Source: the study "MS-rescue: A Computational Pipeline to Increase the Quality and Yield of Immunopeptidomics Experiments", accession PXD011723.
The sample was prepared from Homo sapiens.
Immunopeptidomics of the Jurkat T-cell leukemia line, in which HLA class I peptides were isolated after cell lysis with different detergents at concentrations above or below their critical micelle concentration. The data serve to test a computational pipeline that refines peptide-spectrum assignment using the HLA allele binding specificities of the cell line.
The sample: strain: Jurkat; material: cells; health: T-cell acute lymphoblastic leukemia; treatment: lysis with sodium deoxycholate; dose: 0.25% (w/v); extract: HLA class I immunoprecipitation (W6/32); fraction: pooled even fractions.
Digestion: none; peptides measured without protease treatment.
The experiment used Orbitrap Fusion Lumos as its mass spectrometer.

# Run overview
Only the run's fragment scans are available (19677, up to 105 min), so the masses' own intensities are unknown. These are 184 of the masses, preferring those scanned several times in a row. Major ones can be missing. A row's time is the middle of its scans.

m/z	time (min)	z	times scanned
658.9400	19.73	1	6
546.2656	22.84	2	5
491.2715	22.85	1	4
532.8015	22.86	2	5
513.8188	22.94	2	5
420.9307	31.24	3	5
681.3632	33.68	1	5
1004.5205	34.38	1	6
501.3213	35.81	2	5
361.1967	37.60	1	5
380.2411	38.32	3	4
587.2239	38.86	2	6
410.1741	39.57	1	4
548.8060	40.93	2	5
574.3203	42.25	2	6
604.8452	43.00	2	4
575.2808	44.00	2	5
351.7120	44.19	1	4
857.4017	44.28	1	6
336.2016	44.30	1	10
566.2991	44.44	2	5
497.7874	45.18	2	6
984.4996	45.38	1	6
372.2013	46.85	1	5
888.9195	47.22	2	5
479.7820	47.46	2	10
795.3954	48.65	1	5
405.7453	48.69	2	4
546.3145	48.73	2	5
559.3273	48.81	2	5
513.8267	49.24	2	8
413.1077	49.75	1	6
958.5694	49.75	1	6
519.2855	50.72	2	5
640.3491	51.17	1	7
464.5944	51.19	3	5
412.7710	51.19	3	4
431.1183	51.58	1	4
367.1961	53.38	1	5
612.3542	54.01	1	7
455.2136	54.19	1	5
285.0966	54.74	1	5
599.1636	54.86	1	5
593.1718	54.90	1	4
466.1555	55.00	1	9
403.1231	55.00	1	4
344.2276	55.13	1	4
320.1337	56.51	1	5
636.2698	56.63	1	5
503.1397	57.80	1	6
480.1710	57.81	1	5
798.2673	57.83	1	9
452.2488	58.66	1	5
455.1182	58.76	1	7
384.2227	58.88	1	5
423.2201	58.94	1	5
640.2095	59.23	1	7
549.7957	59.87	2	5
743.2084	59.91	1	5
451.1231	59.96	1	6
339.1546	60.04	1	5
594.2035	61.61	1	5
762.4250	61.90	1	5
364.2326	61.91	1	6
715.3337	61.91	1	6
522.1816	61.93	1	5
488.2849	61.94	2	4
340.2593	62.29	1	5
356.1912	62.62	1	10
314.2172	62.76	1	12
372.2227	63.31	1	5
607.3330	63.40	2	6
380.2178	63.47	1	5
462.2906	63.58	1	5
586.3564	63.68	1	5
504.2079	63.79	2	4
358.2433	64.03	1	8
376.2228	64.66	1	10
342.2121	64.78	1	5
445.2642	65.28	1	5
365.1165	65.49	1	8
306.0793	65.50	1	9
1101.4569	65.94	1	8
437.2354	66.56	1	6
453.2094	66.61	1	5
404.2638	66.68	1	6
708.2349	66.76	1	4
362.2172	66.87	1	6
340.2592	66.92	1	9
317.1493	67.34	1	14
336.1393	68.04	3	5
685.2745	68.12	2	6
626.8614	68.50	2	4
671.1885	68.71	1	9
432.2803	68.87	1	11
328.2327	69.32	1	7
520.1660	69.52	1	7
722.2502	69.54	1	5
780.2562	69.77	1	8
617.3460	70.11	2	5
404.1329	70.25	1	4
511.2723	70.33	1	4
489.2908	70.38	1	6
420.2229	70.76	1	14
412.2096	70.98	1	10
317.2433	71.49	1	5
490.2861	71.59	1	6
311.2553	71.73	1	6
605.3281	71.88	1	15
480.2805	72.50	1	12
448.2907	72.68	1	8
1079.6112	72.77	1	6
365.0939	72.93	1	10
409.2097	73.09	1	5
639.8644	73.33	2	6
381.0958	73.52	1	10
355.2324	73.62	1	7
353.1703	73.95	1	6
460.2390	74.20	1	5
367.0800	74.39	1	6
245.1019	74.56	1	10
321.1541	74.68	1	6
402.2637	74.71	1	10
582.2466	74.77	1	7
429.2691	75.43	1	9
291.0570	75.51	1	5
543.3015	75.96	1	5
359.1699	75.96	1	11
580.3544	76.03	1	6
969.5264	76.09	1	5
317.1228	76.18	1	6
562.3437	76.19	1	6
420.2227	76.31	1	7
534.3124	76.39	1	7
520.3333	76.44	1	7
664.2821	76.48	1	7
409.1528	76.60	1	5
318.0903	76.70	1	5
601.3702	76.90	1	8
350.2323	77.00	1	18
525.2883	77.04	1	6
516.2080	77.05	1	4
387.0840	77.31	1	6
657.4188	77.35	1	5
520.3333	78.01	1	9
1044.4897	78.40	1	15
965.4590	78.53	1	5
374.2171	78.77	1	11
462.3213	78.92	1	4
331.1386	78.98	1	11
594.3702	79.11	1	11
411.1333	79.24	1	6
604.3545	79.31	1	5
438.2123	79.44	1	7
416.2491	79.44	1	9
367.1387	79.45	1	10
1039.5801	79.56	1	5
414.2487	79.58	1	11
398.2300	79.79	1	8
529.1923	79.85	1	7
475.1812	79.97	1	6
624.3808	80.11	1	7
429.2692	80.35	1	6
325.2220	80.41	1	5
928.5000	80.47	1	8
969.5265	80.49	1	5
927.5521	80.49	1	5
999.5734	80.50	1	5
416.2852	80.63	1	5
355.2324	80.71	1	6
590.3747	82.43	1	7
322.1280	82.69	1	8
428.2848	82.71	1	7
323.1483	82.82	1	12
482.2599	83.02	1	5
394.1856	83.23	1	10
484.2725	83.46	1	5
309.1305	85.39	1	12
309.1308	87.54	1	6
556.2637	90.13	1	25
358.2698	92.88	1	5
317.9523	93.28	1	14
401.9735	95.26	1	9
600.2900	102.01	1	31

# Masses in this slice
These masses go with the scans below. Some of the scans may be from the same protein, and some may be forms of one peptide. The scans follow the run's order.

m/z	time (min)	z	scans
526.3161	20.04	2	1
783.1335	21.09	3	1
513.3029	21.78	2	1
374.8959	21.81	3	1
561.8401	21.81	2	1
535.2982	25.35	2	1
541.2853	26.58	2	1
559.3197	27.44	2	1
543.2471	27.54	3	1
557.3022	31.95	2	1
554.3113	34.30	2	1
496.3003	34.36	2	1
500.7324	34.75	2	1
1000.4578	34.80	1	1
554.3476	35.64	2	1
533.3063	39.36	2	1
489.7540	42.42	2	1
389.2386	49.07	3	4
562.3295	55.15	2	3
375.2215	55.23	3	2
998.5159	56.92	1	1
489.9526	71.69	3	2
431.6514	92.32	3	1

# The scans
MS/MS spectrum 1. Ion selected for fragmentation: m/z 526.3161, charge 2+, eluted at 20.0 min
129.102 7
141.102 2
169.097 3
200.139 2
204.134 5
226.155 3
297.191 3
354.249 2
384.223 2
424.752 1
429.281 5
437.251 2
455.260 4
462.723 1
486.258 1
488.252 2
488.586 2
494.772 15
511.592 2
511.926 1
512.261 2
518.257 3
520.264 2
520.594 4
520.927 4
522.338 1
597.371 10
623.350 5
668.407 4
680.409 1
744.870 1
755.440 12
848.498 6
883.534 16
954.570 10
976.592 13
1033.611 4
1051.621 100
Best match: PAKSAPAPKKG
Certainty: 99%
Alternative assignments: none in contention
Protein: Histone H2B type 1-C/E/F/G/I (H2BC4, P62807) (or a close relative)
Interpreted peaks:
204.134: y2+
429.281: y4+
597.371: y6+
668.407: y7+
755.440: y8+
883.534: y9+
954.570: y10+
169.097: b2+
297.191: b3+
384.223: b4+
455.260: b5+
623.350: b7+
848.498: b9+
424.752: b9++
976.592: b10+
437.251: b5-H2O+
141.102: a2+
1051.621: precursor+
354.249: int PKK
522.338: int PAPKK

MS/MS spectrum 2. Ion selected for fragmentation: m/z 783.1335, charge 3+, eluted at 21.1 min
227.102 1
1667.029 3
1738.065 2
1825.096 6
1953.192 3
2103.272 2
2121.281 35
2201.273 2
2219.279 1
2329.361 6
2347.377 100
Best match: PEPAKSAPAPKKGSKKAVTKAQK
Certainty: 90%
Alternative assignments: none in contention
Protein: Histone H2B type 1-C/E/F/G/I (H2BC4, P62807) (or a close relative)
Interpreted peaks:
1667.029: y16+
1738.065: y17+
1825.096: y18+
1953.192: y19+
2121.281: y21+
227.102: b2+
2201.273: b22+
2103.272: y21-H2O+
2347.377: precursor+

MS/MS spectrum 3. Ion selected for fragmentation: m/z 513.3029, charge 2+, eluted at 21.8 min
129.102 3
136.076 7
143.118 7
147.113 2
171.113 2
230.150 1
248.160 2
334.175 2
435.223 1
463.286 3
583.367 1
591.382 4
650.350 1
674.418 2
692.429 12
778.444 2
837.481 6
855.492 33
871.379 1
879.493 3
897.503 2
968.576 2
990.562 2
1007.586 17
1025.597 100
Best match: GLYTKSKTK
Certainty: 99%
Alternative assignments: none in contention
Protein: Polynucleotide 5'-hydroxyl-kinase NOL9 (NOL9, Q5SY16)
Interpreted peaks:
147.113: y1+
248.160: y2+
463.286: y4+
591.382: y5+
692.429: y6+
855.492: y7+
968.576: y8+
171.113: b2+
334.175: b3+
435.223: b4+
650.350: b6+
778.444: b7+
879.493: b8+
129.102: y1-H2O+
230.150: y2-H2O+
674.418: y6-H2O+
837.481: y7-H2O+
143.118: a2+
1025.597: precursor+
136.076: immonium Y

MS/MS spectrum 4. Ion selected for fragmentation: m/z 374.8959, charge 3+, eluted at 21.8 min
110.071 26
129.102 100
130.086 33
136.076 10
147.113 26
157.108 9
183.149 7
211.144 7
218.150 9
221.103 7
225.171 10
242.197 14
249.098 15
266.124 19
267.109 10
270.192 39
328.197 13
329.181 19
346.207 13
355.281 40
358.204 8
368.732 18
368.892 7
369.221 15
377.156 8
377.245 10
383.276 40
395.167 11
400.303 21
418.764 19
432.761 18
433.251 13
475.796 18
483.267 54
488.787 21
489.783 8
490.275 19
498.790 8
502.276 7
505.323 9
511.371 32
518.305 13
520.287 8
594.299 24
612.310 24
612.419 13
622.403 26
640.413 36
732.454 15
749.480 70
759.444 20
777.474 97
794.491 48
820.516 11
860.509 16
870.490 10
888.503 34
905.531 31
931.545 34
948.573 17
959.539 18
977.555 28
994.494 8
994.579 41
Best match: RLLKEHQAK
Certainty: 99%
Alternative assignments: none in contention
Protein: Biogenesis of lysosome-related organelles complex 1 subunit 1 (BLOC1S1, P78537)
Interpreted peaks:
147.113: y1+
218.150: y2+
346.207: y3+
483.267: y4+
612.310: y5+
270.192: b2+
383.276: b3+
511.371: b4+
640.413: b5+
777.474: b6+
905.531: b7+
488.787: b8++
129.102: y1-H2O+
130.086: y1-NH3+
328.197: y3-H2O+
329.181: y3-NH3+
594.299: y5-H2O+
622.403: b5-H2O+
888.503: b7-NH3+
959.539: b8-NH3+
242.197: a2+
355.281: a3+
612.419: a5+
749.480: a6+
368.892: precursor-H2O+++
369.221: precursor-NH3+++
249.098: int EH-H2O
266.124: int HQ
267.109: int EH
377.156: int EHQ-H2O
395.167: int EHQ
110.071: immonium H

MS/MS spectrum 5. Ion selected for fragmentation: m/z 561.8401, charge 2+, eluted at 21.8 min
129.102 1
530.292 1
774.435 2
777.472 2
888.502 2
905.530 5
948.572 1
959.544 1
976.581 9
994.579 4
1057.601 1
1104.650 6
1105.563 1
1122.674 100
Best match: RLLKEHQAK
Certainty: 90%
Alternative assignments: none in contention
Protein: Biogenesis of lysosome-related organelles complex 1 subunit 1 (BLOC1S1, P78537)
Interpreted peaks:
777.472: b6+
905.530: b7+
976.581: b8+
129.102: y1-H2O+
948.572: y8-H2O+
888.502: b7-NH3+
959.544: b8-NH3+
1122.674: precursor+

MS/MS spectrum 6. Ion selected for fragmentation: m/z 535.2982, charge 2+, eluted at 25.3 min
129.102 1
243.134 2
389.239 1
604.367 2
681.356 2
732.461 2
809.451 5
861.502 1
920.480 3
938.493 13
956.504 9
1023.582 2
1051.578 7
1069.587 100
Best match: (pyro)-QPEKSKKEL
Certainty: 99%
Alternative assignments: none in contention
Protein: Polynucleotide 5'-hydroxyl-kinase NOL9 (NOL9, Q5SY16)
Interpreted peaks:
389.239: y3+
604.367: y5+
732.461: y6+
861.502: y7+
681.356: b6+
809.451: b7+
938.493: b8+
243.134: y2-H2O+
920.480: b8-H2O+
1069.587: precursor+

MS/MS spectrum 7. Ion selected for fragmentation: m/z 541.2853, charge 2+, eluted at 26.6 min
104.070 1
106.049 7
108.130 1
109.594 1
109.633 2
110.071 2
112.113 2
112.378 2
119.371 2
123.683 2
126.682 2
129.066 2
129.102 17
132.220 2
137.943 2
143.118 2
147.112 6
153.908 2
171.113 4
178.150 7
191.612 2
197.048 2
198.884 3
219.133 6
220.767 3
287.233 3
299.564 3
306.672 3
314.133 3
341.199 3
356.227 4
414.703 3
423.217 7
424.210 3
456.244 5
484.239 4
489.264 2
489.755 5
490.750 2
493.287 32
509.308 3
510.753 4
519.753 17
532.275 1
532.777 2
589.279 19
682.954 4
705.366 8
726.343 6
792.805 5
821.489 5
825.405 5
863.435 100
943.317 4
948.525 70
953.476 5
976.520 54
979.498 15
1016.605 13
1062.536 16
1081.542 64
Best match: KQVHPDTGIS
Certainty: 99%
Alternative assignments: none in contention
Protein: Histone H2B type 1-C/E/F/G/I (H2BC4, P62807) (or a close relative)
Interpreted peaks:
106.049: y1+
219.133: y2+
589.279: y6+
726.343: y7+
825.405: y8+
953.476: y9+
356.227: b3+
493.287: b4+
705.366: b6+
863.435: b8+
976.520: b9+
423.217: b8-H2O++
948.525: a9+
532.275: precursor-H2O++
532.777: precursor-NH3++
143.118: int GI-CO
171.113: int GI
314.133: int PDT
484.239: int PDTGI
110.071: immonium H

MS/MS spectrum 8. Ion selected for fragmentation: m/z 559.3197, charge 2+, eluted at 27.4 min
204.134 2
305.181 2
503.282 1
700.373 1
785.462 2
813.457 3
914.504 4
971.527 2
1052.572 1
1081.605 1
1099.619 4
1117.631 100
Best match: SLRQGGTLTGK
Certainty: 90%
Alternative assignments: none in contention
Protein: Histone deacetylase 5 (HDAC5, Q9UQL6)
Interpreted peaks:
204.134: y2+
305.181: y3+
700.373: b7+
813.457: b8+
914.504: b9+
971.527: b10+
785.462: a8+
1117.631: precursor+

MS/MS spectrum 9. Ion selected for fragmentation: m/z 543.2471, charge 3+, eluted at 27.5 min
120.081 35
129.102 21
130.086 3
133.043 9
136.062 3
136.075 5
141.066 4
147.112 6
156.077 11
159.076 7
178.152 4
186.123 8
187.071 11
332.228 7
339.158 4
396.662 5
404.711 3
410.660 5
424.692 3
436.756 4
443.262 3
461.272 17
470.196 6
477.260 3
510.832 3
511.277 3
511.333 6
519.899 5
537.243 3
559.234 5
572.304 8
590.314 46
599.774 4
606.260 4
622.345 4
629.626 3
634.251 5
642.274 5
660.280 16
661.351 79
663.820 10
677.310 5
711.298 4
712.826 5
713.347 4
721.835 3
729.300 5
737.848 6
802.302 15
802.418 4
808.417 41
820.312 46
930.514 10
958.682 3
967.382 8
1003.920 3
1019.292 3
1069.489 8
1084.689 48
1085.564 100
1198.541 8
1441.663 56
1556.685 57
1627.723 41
Best match: ADDKETC(cam)FAEEGKK
Certainty: 99%
Alternative assignments: none in contention
Protein: Albumin (ALB, P02768)
Interpreted peaks:
147.112: y1+
332.228: y3+
461.272: y4+
590.314: y5+
661.351: y6+
808.417: y7+
404.711: y7++
1069.489: y9+
1198.541: y10+
599.774: y10++
663.820: y11++
1441.663: y12+
1556.685: y13+
187.071: b2+
559.234: b5+
660.280: b6+
820.312: b7+
410.660: b7++
967.382: b8+
129.102: y1-H2O+
130.086: y1-NH3+
443.262: y4-H2O+
572.304: y5-H2O+
712.826: y12-NH3++
642.274: b6-H2O+
802.302: b7-H2O+
159.076: a2+
537.243: precursor-H2O+++
1627.723: precursor+
186.123: int GK
120.081: immonium F
133.043: immonium C(cam)

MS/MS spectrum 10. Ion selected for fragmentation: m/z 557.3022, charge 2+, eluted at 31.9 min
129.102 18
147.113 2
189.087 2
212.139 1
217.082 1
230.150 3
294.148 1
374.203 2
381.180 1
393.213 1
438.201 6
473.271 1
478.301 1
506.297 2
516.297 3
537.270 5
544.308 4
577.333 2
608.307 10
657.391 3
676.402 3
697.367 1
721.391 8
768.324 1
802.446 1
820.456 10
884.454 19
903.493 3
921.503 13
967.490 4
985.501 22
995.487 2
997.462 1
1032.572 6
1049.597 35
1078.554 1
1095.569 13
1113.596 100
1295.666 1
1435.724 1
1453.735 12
Best match: KTYLAVGSM(ox)K
Certainty: 99%
Alternative assignments: none in contention
Protein: Integrin alpha-4 (ITGA4, P13612)
Interpreted peaks:
147.113: y1+
294.148: y2+
381.180: y3+
438.201: y4+
537.270: y5+
608.307: y6+
721.391: y7+
884.454: y8+
985.501: y9+
230.150: b2+
393.213: b3+
506.297: b4+
577.333: b5+
676.402: b6+
820.456: b8+
967.490: b9+
129.102: y1-H2O+
374.203: y4-CH4SO+
473.271: y5-CH4SO+
544.308: y6-CH4SO+
657.391: y7-CH4SO+
921.503: y9-CH4SO+
212.139: b2-H2O+
802.446: b8-H2O+
903.493: b9-CH4SO+
478.301: a4+
1113.596: precursor+

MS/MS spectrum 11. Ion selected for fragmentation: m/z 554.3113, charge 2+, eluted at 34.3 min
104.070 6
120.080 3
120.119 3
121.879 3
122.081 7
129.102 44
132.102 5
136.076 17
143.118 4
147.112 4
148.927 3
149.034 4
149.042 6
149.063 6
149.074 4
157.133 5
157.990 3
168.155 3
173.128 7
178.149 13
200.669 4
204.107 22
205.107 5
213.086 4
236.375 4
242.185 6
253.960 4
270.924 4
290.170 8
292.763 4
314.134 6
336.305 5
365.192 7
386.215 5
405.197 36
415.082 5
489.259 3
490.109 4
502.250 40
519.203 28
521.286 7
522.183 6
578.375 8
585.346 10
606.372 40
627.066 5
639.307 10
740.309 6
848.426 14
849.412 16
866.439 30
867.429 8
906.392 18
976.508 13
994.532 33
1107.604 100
Best match: LKQVHPDTGI
Certainty: 99%
Alternative assignments: none in contention
Protein: Histone H2B type 1-C/E/F/G/I (H2BC4, P62807) (or a close relative)
Interpreted peaks:
132.102: y1+
290.170: y3+
405.197: y4+
502.250: y5+
639.307: y6+
866.439: y8+
994.532: y9+
242.185: b2+
606.372: b5+
848.426: y8-H2O+
849.412: y8-NH3+
489.259: y9-NH3++
578.375: a5+
314.134: int PDT
365.192: int QVH

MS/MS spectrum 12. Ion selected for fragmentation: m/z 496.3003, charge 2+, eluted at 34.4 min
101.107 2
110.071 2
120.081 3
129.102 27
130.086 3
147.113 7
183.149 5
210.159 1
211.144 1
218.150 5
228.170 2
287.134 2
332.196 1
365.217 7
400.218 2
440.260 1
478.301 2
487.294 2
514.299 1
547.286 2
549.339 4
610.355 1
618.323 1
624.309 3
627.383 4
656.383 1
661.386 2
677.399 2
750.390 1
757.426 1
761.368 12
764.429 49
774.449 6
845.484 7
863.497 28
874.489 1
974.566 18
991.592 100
Best match: KVSQALFAK
Certainty: 99%
Alternative assignments: none in contention
Protein: DNA-binding protein SATB1 (SATB1, Q01826) (or a close relative)
Interpreted peaks:
147.113: y1+
218.150: y2+
365.217: y3+
478.301: y4+
549.339: y5+
677.399: y6+
764.429: y7+
863.497: y8+
228.170: b2+
514.299: b5+
627.383: b6+
774.449: b7+
845.484: b8+
129.102: y1-H2O+
130.086: y1-NH3+
210.159: b2-H2O+
211.144: b2-NH3+
610.355: b6-NH3+
757.426: b7-NH3+
101.107: a1+
487.294: precursor-H2O++
991.592: precursor+
287.134: int SQA
332.196: int ALF
400.218: int SQAL
120.081: immonium F

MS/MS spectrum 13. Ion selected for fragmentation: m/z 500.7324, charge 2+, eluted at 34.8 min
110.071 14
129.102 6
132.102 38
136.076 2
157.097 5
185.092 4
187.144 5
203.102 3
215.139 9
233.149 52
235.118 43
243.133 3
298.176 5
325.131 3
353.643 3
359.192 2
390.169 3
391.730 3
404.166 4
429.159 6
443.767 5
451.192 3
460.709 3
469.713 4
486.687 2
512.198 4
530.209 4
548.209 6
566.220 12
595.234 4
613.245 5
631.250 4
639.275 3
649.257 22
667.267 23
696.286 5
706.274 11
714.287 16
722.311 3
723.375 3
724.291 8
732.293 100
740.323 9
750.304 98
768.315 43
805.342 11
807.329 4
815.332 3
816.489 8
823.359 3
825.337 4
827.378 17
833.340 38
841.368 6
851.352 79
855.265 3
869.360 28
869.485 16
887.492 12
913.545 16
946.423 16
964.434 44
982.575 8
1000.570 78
Best match: HPTDDTTTL
Certainty: 99%
Alternative assignments: none in contention
Protein: FXYD domain-containing ion transport regulator 5 (FXYD5, Q96DB9)
Interpreted peaks:
132.102: y1+
233.149: y2+
235.118: b2+
451.192: b4+
566.220: b5+
667.267: b6+
768.315: b7+
869.360: b8+
215.139: y2-H2O+
548.209: b5-H2O+
649.257: b6-H2O+
325.131: b6-H2O++
750.304: b7-H2O+
851.352: b8-H2O+
639.275: a6+
740.323: a7+
841.368: a8+
185.092: int TT-H2O
203.102: int TT
429.159: int PTDD
530.209: int PTDDT
110.071: immonium H

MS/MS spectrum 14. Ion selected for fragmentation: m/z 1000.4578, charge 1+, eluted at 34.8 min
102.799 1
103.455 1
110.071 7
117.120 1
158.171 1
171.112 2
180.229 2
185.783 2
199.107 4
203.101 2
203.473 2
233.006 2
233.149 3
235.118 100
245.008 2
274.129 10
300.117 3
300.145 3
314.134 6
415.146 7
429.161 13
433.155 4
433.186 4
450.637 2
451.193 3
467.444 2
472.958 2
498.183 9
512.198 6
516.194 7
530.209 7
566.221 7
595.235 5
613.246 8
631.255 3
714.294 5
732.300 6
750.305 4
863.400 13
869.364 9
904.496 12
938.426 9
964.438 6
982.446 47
Same neutral mass as scan 13, at another charge and at about the same time. The peaks in common include scan 13's b2+, b4+, b5+, b8+ and y2+.
Best match: HPTDDTTTL
Certainty: 99%
Alternative assignments: none in contention
Protein: FXYD domain-containing ion transport regulator 5 (FXYD5, Q96DB9)
Interpreted peaks:
233.149: y2+
863.400: y8+
235.118: b2+
451.193: b4+
566.221: b5+
869.364: b8+
433.186: b4-H2O+
750.305: b7-H2O+
982.446: precursor-H2O+
171.112: int PT-CO
199.107: int PT
203.101: int TT
314.134: int PTD
429.161: int PTDD
433.155: int TDDT
530.209: int PTDDT
631.255: int PTDDTT
110.071: immonium H

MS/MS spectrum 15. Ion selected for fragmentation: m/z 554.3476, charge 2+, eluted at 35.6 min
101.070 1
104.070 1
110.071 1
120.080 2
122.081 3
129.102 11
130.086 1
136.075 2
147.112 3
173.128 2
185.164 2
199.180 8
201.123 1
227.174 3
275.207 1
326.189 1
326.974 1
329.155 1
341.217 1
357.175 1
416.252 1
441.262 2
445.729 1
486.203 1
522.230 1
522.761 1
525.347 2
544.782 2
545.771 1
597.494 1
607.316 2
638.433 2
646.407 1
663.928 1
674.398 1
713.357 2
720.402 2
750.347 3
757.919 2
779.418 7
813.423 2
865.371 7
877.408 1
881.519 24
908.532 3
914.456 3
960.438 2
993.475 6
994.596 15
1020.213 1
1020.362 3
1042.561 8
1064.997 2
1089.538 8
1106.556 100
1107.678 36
Best match: ILNEIHIKK
Certainty: 99%
Alternative assignments: none in contention
Protein: Alpha-1,3-mannosyl-glycoprotein 4-beta-N-acetylglucosaminyltransferase A (MGAT4A, Q9UM21)
Interpreted peaks:
147.112: y1+
275.207: y2+
525.347: y4+
638.433: y5+
881.519: y7+
441.262: y7++
994.596: y8+
227.174: b2+
341.217: b3+
720.402: b6+
129.102: y1-H2O+
130.086: y1-NH3+
199.180: a2+
1107.678: precursor+
357.175: int LNE
110.071: immonium H

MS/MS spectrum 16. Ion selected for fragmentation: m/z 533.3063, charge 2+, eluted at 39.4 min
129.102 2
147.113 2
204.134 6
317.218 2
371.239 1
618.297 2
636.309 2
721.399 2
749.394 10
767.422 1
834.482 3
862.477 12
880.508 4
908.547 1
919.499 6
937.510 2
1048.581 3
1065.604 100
Best match: RQYTSLLGK
Certainty: 99%
Alternative assignments: none in contention
Protein: Diablo IAP-binding mitochondrial protein (DIABLO, Q9NR28)
Interpreted peaks:
147.113: y1+
204.134: y2+
317.218: y3+
636.309: b5+
749.394: b6+
862.477: b7+
919.499: b8+
129.102: y1-H2O+
618.297: b5-H2O+
721.399: a6+
834.482: a7+
1065.604: precursor+

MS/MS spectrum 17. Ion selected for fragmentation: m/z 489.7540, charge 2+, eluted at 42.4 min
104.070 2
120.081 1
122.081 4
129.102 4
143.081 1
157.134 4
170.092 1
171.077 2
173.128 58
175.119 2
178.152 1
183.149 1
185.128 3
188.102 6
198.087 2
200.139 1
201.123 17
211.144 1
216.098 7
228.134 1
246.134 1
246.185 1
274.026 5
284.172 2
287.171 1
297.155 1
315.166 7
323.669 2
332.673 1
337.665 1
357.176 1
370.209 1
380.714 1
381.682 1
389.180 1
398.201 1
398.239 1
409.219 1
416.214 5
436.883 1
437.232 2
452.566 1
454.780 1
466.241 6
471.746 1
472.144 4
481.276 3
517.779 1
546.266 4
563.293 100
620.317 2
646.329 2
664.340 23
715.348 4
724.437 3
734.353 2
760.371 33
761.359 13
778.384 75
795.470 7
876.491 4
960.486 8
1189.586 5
Best match: SLNTPGSFR
Certainty: 99%
Alternative assignments: none in contention
Protein: Nuclear distribution protein nudE homolog 1 (NDE1, Q9NXR1)
Interpreted peaks:
175.119: y1+
409.219: y3+
466.241: y4+
563.293: y5+
664.340: y6+
332.673: y6++
778.384: y7+
201.123: b2+
315.166: b3+
416.214: b4+
546.266: y5-NH3+
646.329: y6-H2O+
323.669: y6-H2O++
760.371: y7-H2O+
761.359: y7-NH3+
437.232: y8-H2O++
297.155: b3-H2O+
398.201: b4-H2O+
173.128: a2+
287.171: a3+
188.102: int NT-CO
198.087: int NT-H2O
200.139: int LN-CO
216.098: int NT
228.134: int LN
389.180: int PGSF
120.081: immonium F

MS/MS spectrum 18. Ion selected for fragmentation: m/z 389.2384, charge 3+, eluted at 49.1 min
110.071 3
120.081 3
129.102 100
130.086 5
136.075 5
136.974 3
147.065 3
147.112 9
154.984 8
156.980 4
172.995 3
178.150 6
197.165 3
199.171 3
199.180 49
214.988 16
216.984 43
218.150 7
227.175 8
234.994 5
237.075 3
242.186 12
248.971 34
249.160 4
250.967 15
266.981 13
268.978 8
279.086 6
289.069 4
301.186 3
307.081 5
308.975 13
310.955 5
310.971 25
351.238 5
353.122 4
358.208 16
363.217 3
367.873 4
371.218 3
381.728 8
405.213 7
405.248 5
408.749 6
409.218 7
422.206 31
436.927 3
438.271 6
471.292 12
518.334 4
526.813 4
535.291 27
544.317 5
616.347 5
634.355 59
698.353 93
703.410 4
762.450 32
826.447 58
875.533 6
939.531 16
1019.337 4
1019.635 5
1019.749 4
Best match: IILKYIGM(ox)AK
Certainty: 99%
Alternative assignments: none in contention
Protein: ADP-ribosylation factor-like protein 6-interacting protein 1 (ARL6IP1, Q15041)
Interpreted peaks:
147.112: y1+
218.150: y2+
422.206: y4+
535.291: y5+
698.353: y6+
826.447: y7+
939.531: y8+
526.813: y9++
227.175: b2+
129.102: y1-H2O+
130.086: y1-NH3+
301.186: y3-CH4SO+
358.208: y4-CH4SO+
471.292: y5-CH4SO+
634.355: y6-CH4SO+
762.450: y7-CH4SO+
405.213: y7-NH3++
875.533: y8-CH4SO+
199.180: a2+
405.248: int LKY
518.334: int ILKY
136.075: immonium Y

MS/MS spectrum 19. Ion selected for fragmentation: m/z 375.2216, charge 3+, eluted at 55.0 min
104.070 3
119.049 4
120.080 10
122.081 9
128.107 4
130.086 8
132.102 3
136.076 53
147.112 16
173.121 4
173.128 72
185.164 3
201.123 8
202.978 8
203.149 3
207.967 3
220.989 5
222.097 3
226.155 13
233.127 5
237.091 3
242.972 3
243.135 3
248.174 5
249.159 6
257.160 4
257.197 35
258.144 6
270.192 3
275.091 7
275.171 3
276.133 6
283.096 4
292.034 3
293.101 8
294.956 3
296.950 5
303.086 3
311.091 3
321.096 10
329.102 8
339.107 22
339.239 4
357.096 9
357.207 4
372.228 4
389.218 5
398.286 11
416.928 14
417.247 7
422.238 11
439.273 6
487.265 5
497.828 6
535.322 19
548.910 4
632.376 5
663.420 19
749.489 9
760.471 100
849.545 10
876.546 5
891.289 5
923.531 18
Best match: SLYPKLFQK
Certainty: 99%
Alternative assignments: none in contention
Protein: RNA polymerase II-associated protein 3 (RPAP3, Q9H6T3)
Interpreted peaks:
147.112: y1+
275.171: y2+
422.238: y3+
535.322: y4+
663.420: y5+
760.471: y6+
923.531: y7+
201.123: b2+
130.086: y1-NH3+
257.160: y2-H2O+
258.144: y2-NH3+
372.228: y6-NH3++
173.128: a2+
226.155: int PK
276.133: int FQ
339.239: int PKL
389.218: int YPK
120.080: immonium F
136.076: immonium Y

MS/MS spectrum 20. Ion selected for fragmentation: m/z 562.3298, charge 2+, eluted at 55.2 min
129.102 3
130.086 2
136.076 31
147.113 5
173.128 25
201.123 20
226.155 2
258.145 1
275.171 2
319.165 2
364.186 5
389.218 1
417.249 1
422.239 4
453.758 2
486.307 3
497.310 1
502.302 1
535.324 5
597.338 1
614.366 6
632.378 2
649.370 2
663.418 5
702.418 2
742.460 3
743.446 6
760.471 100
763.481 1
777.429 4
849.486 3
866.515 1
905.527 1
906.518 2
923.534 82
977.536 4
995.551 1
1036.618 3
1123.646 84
The same neutral mass as scan 19, at another charge and at about the same time. The peaks in common include scan 19's b2+, y1+, y2+, y3+, y4+, y5+, y6+ and y7+.
Best match: SLYPKLFQK
Certainty: 99%
Alternative assignments: none in contention
Protein: RNA polymerase II-associated protein 3 (RPAP3, Q9H6T3)
Interpreted peaks:
147.113: y1+
275.171: y2+
422.239: y3+
535.324: y4+
663.418: y5+
760.471: y6+
923.534: y7+
1036.618: y8+
201.123: b2+
364.186: b3+
702.418: b6+
849.486: b7+
977.536: b8+
129.102: y1-H2O+
130.086: y1-NH3+
258.145: y2-NH3+
743.446: y6-NH3+
453.758: y7-NH3++
173.128: a2+
1123.646: precursor+
226.155: int PK
389.218: int YPK
486.307: int PKLF
502.302: int LYPK
614.366: int PKLFQ
136.076: immonium Y

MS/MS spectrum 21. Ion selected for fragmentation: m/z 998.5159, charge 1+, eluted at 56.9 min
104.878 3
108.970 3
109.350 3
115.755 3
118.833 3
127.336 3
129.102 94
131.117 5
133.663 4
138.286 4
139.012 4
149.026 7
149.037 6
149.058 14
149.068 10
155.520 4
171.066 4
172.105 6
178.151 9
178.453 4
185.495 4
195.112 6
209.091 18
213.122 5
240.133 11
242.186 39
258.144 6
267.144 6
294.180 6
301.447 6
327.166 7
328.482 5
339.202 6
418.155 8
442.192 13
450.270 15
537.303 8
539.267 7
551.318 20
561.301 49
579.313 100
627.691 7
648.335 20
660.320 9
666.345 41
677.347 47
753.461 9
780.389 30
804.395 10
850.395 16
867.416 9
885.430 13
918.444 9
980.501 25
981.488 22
Best match: (pyro)-QPIKESNSL
Certainty: 99%
Alternative assignments: none in contention
Protein: Ubiquitin carboxyl-terminal hydrolase 24 (USP24, Q9UPU5)
Interpreted peaks:
677.347: y6+
209.091: b2+
450.270: b4+
579.313: b5+
666.345: b6+
780.389: b7+
867.416: b8+
660.320: y6-NH3+
561.301: b5-H2O+
648.335: b6-H2O+
850.395: b8-NH3+
294.180: a3+
551.318: a5+
980.501: precursor-H2O+
981.488: precursor-NH3+
240.133: int KE-H2O
242.186: int IK
258.144: int KE
418.155: int ESNS

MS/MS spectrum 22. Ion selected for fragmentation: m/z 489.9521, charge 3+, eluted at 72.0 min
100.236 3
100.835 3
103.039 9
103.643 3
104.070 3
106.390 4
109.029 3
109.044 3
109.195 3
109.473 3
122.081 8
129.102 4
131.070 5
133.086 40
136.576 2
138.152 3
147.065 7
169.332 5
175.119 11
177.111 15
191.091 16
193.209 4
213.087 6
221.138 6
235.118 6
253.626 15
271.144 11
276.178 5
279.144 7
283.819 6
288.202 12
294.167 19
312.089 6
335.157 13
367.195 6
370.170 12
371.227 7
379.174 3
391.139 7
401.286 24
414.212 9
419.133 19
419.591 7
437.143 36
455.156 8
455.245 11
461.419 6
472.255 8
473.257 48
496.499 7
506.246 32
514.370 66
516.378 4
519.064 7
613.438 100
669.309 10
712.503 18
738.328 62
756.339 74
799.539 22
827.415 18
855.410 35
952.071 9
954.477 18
Best match: RHPDYSVVLLLR
Certainty: 99%
Alternative assignments: none in contention
Protein: Albumin (ALB, P02768)
Interpreted peaks:
175.119: y1+
288.202: y2+
401.286: y3+
514.370: y4+
613.438: y5+
712.503: y6+
799.539: y7+
294.167: b2+
506.246: b4+
253.626: b4++
669.309: b5+
335.157: b5++
756.339: b6+
855.410: b7+
954.477: b8+
738.328: b6-H2O+
827.415: a7+
213.087: int PD
235.118: int HP

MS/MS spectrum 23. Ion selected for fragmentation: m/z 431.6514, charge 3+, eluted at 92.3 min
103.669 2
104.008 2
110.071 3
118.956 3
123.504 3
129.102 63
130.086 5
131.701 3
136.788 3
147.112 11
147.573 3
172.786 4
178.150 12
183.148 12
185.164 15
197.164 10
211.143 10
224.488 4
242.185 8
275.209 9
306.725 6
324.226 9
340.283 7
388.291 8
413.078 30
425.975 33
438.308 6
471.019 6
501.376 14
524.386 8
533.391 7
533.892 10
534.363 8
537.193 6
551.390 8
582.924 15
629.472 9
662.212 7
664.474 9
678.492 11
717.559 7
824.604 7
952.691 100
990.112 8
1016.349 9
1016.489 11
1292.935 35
Best match: KVLPLLKIIKK
Certainty: 99%
Alternative assignments: none in contention
Protein: RANBP2-like and GRIP domain-containing protein 1 (RGPD1, P0DJD0) (or a close relative)
Interpreted peaks:
147.112: y1+
275.209: y2+
388.291: y3+
501.376: y4+
629.472: y5+
952.691: y8+
533.391: y9++
582.924: y10++
438.308: b4+
551.390: b5+
664.474: b6+
129.102: y1-H2O+
130.086: y1-NH3+
306.725: y5-NH3++
211.143: b2-NH3+
324.226: b3-NH3+
534.363: b5-NH3+
425.975: precursor-NH3+++
1292.935: precursor+
242.185: int LK
678.492: int PLLKII

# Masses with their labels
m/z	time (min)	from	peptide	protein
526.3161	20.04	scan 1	PAKSAPAPKKG	H2BC4 (or a close relative)
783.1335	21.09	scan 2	PEPAKSAPAPKKGSKKAVTKAQK	H2BC4 (or a close relative)
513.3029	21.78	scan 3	GLYTKSKTK	NOL9
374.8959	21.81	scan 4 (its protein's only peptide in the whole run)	RLLKEHQAK	BLOC1S1 (rests on one peptide)
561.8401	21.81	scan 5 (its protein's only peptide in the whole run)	RLLKEHQAK	BLOC1S1 (rests on one peptide)
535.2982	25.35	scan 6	(pyro)-QPEKSKKEL	NOL9
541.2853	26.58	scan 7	KQVHPDTGIS	H2BC4 (or a close relative)
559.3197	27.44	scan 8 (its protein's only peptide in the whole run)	SLRQGGTLTGK	HDAC5 (rests on one peptide)
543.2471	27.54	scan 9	ADDKETC(cam)FAEEGKK	ALB
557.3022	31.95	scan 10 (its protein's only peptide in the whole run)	KTYLAVGSM(ox)K	ITGA4 (rests on one peptide)
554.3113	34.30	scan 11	LKQVHPDTGI	H2BC4 (or a close relative)
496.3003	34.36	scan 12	KVSQALFAK	SATB1 (or a close relative)
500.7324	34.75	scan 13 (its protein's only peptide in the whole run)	HPTDDTTTL	FXYD5 (rests on one peptide)
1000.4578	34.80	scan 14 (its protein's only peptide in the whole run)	HPTDDTTTL	FXYD5 (rests on one peptide)
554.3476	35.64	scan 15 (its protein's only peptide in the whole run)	ILNEIHIKK	MGAT4A (rests on one peptide)
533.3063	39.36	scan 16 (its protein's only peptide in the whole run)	RQYTSLLGK	DIABLO (rests on one peptide)
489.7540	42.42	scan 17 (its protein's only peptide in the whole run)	SLNTPGSFR	NDE1 (rests on one peptide)
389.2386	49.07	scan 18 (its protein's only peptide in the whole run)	IILKYIGM(ox)AK	ARL6IP1 (rests on one peptide)
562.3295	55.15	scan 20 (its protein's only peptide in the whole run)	SLYPKLFQK	RPAP3 (rests on one peptide)
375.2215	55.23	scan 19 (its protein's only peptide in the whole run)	SLYPKLFQK	RPAP3 (rests on one peptide)
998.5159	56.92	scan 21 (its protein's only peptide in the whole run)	(pyro)-QPIKESNSL	USP24 (rests on one peptide)
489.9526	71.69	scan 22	RHPDYSVVLLLR	ALB
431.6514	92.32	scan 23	KVLPLLKIIKK	RGPD1 (or a close relative)

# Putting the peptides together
- Scans 1, 2, 7 and 11: 4 peptides of Histone H2B type 1-C/E/F/G/I (H2BC4, P62807). These scans cover residues 2-24 and 46-56 of its 126 residues. Each could also come from a close relative.
- Scans 3 and 6: 2 peptides of Polynucleotide 5'-hydroxyl-kinase NOL9 (NOL9, Q5SY16). These scans cover residues 183-191 and 455-463 of its 702 residues.
- Scans 9 and 22: 2 peptides of Albumin (ALB, P02768). These scans cover residues 361-372 and 585-598 of its 609 residues.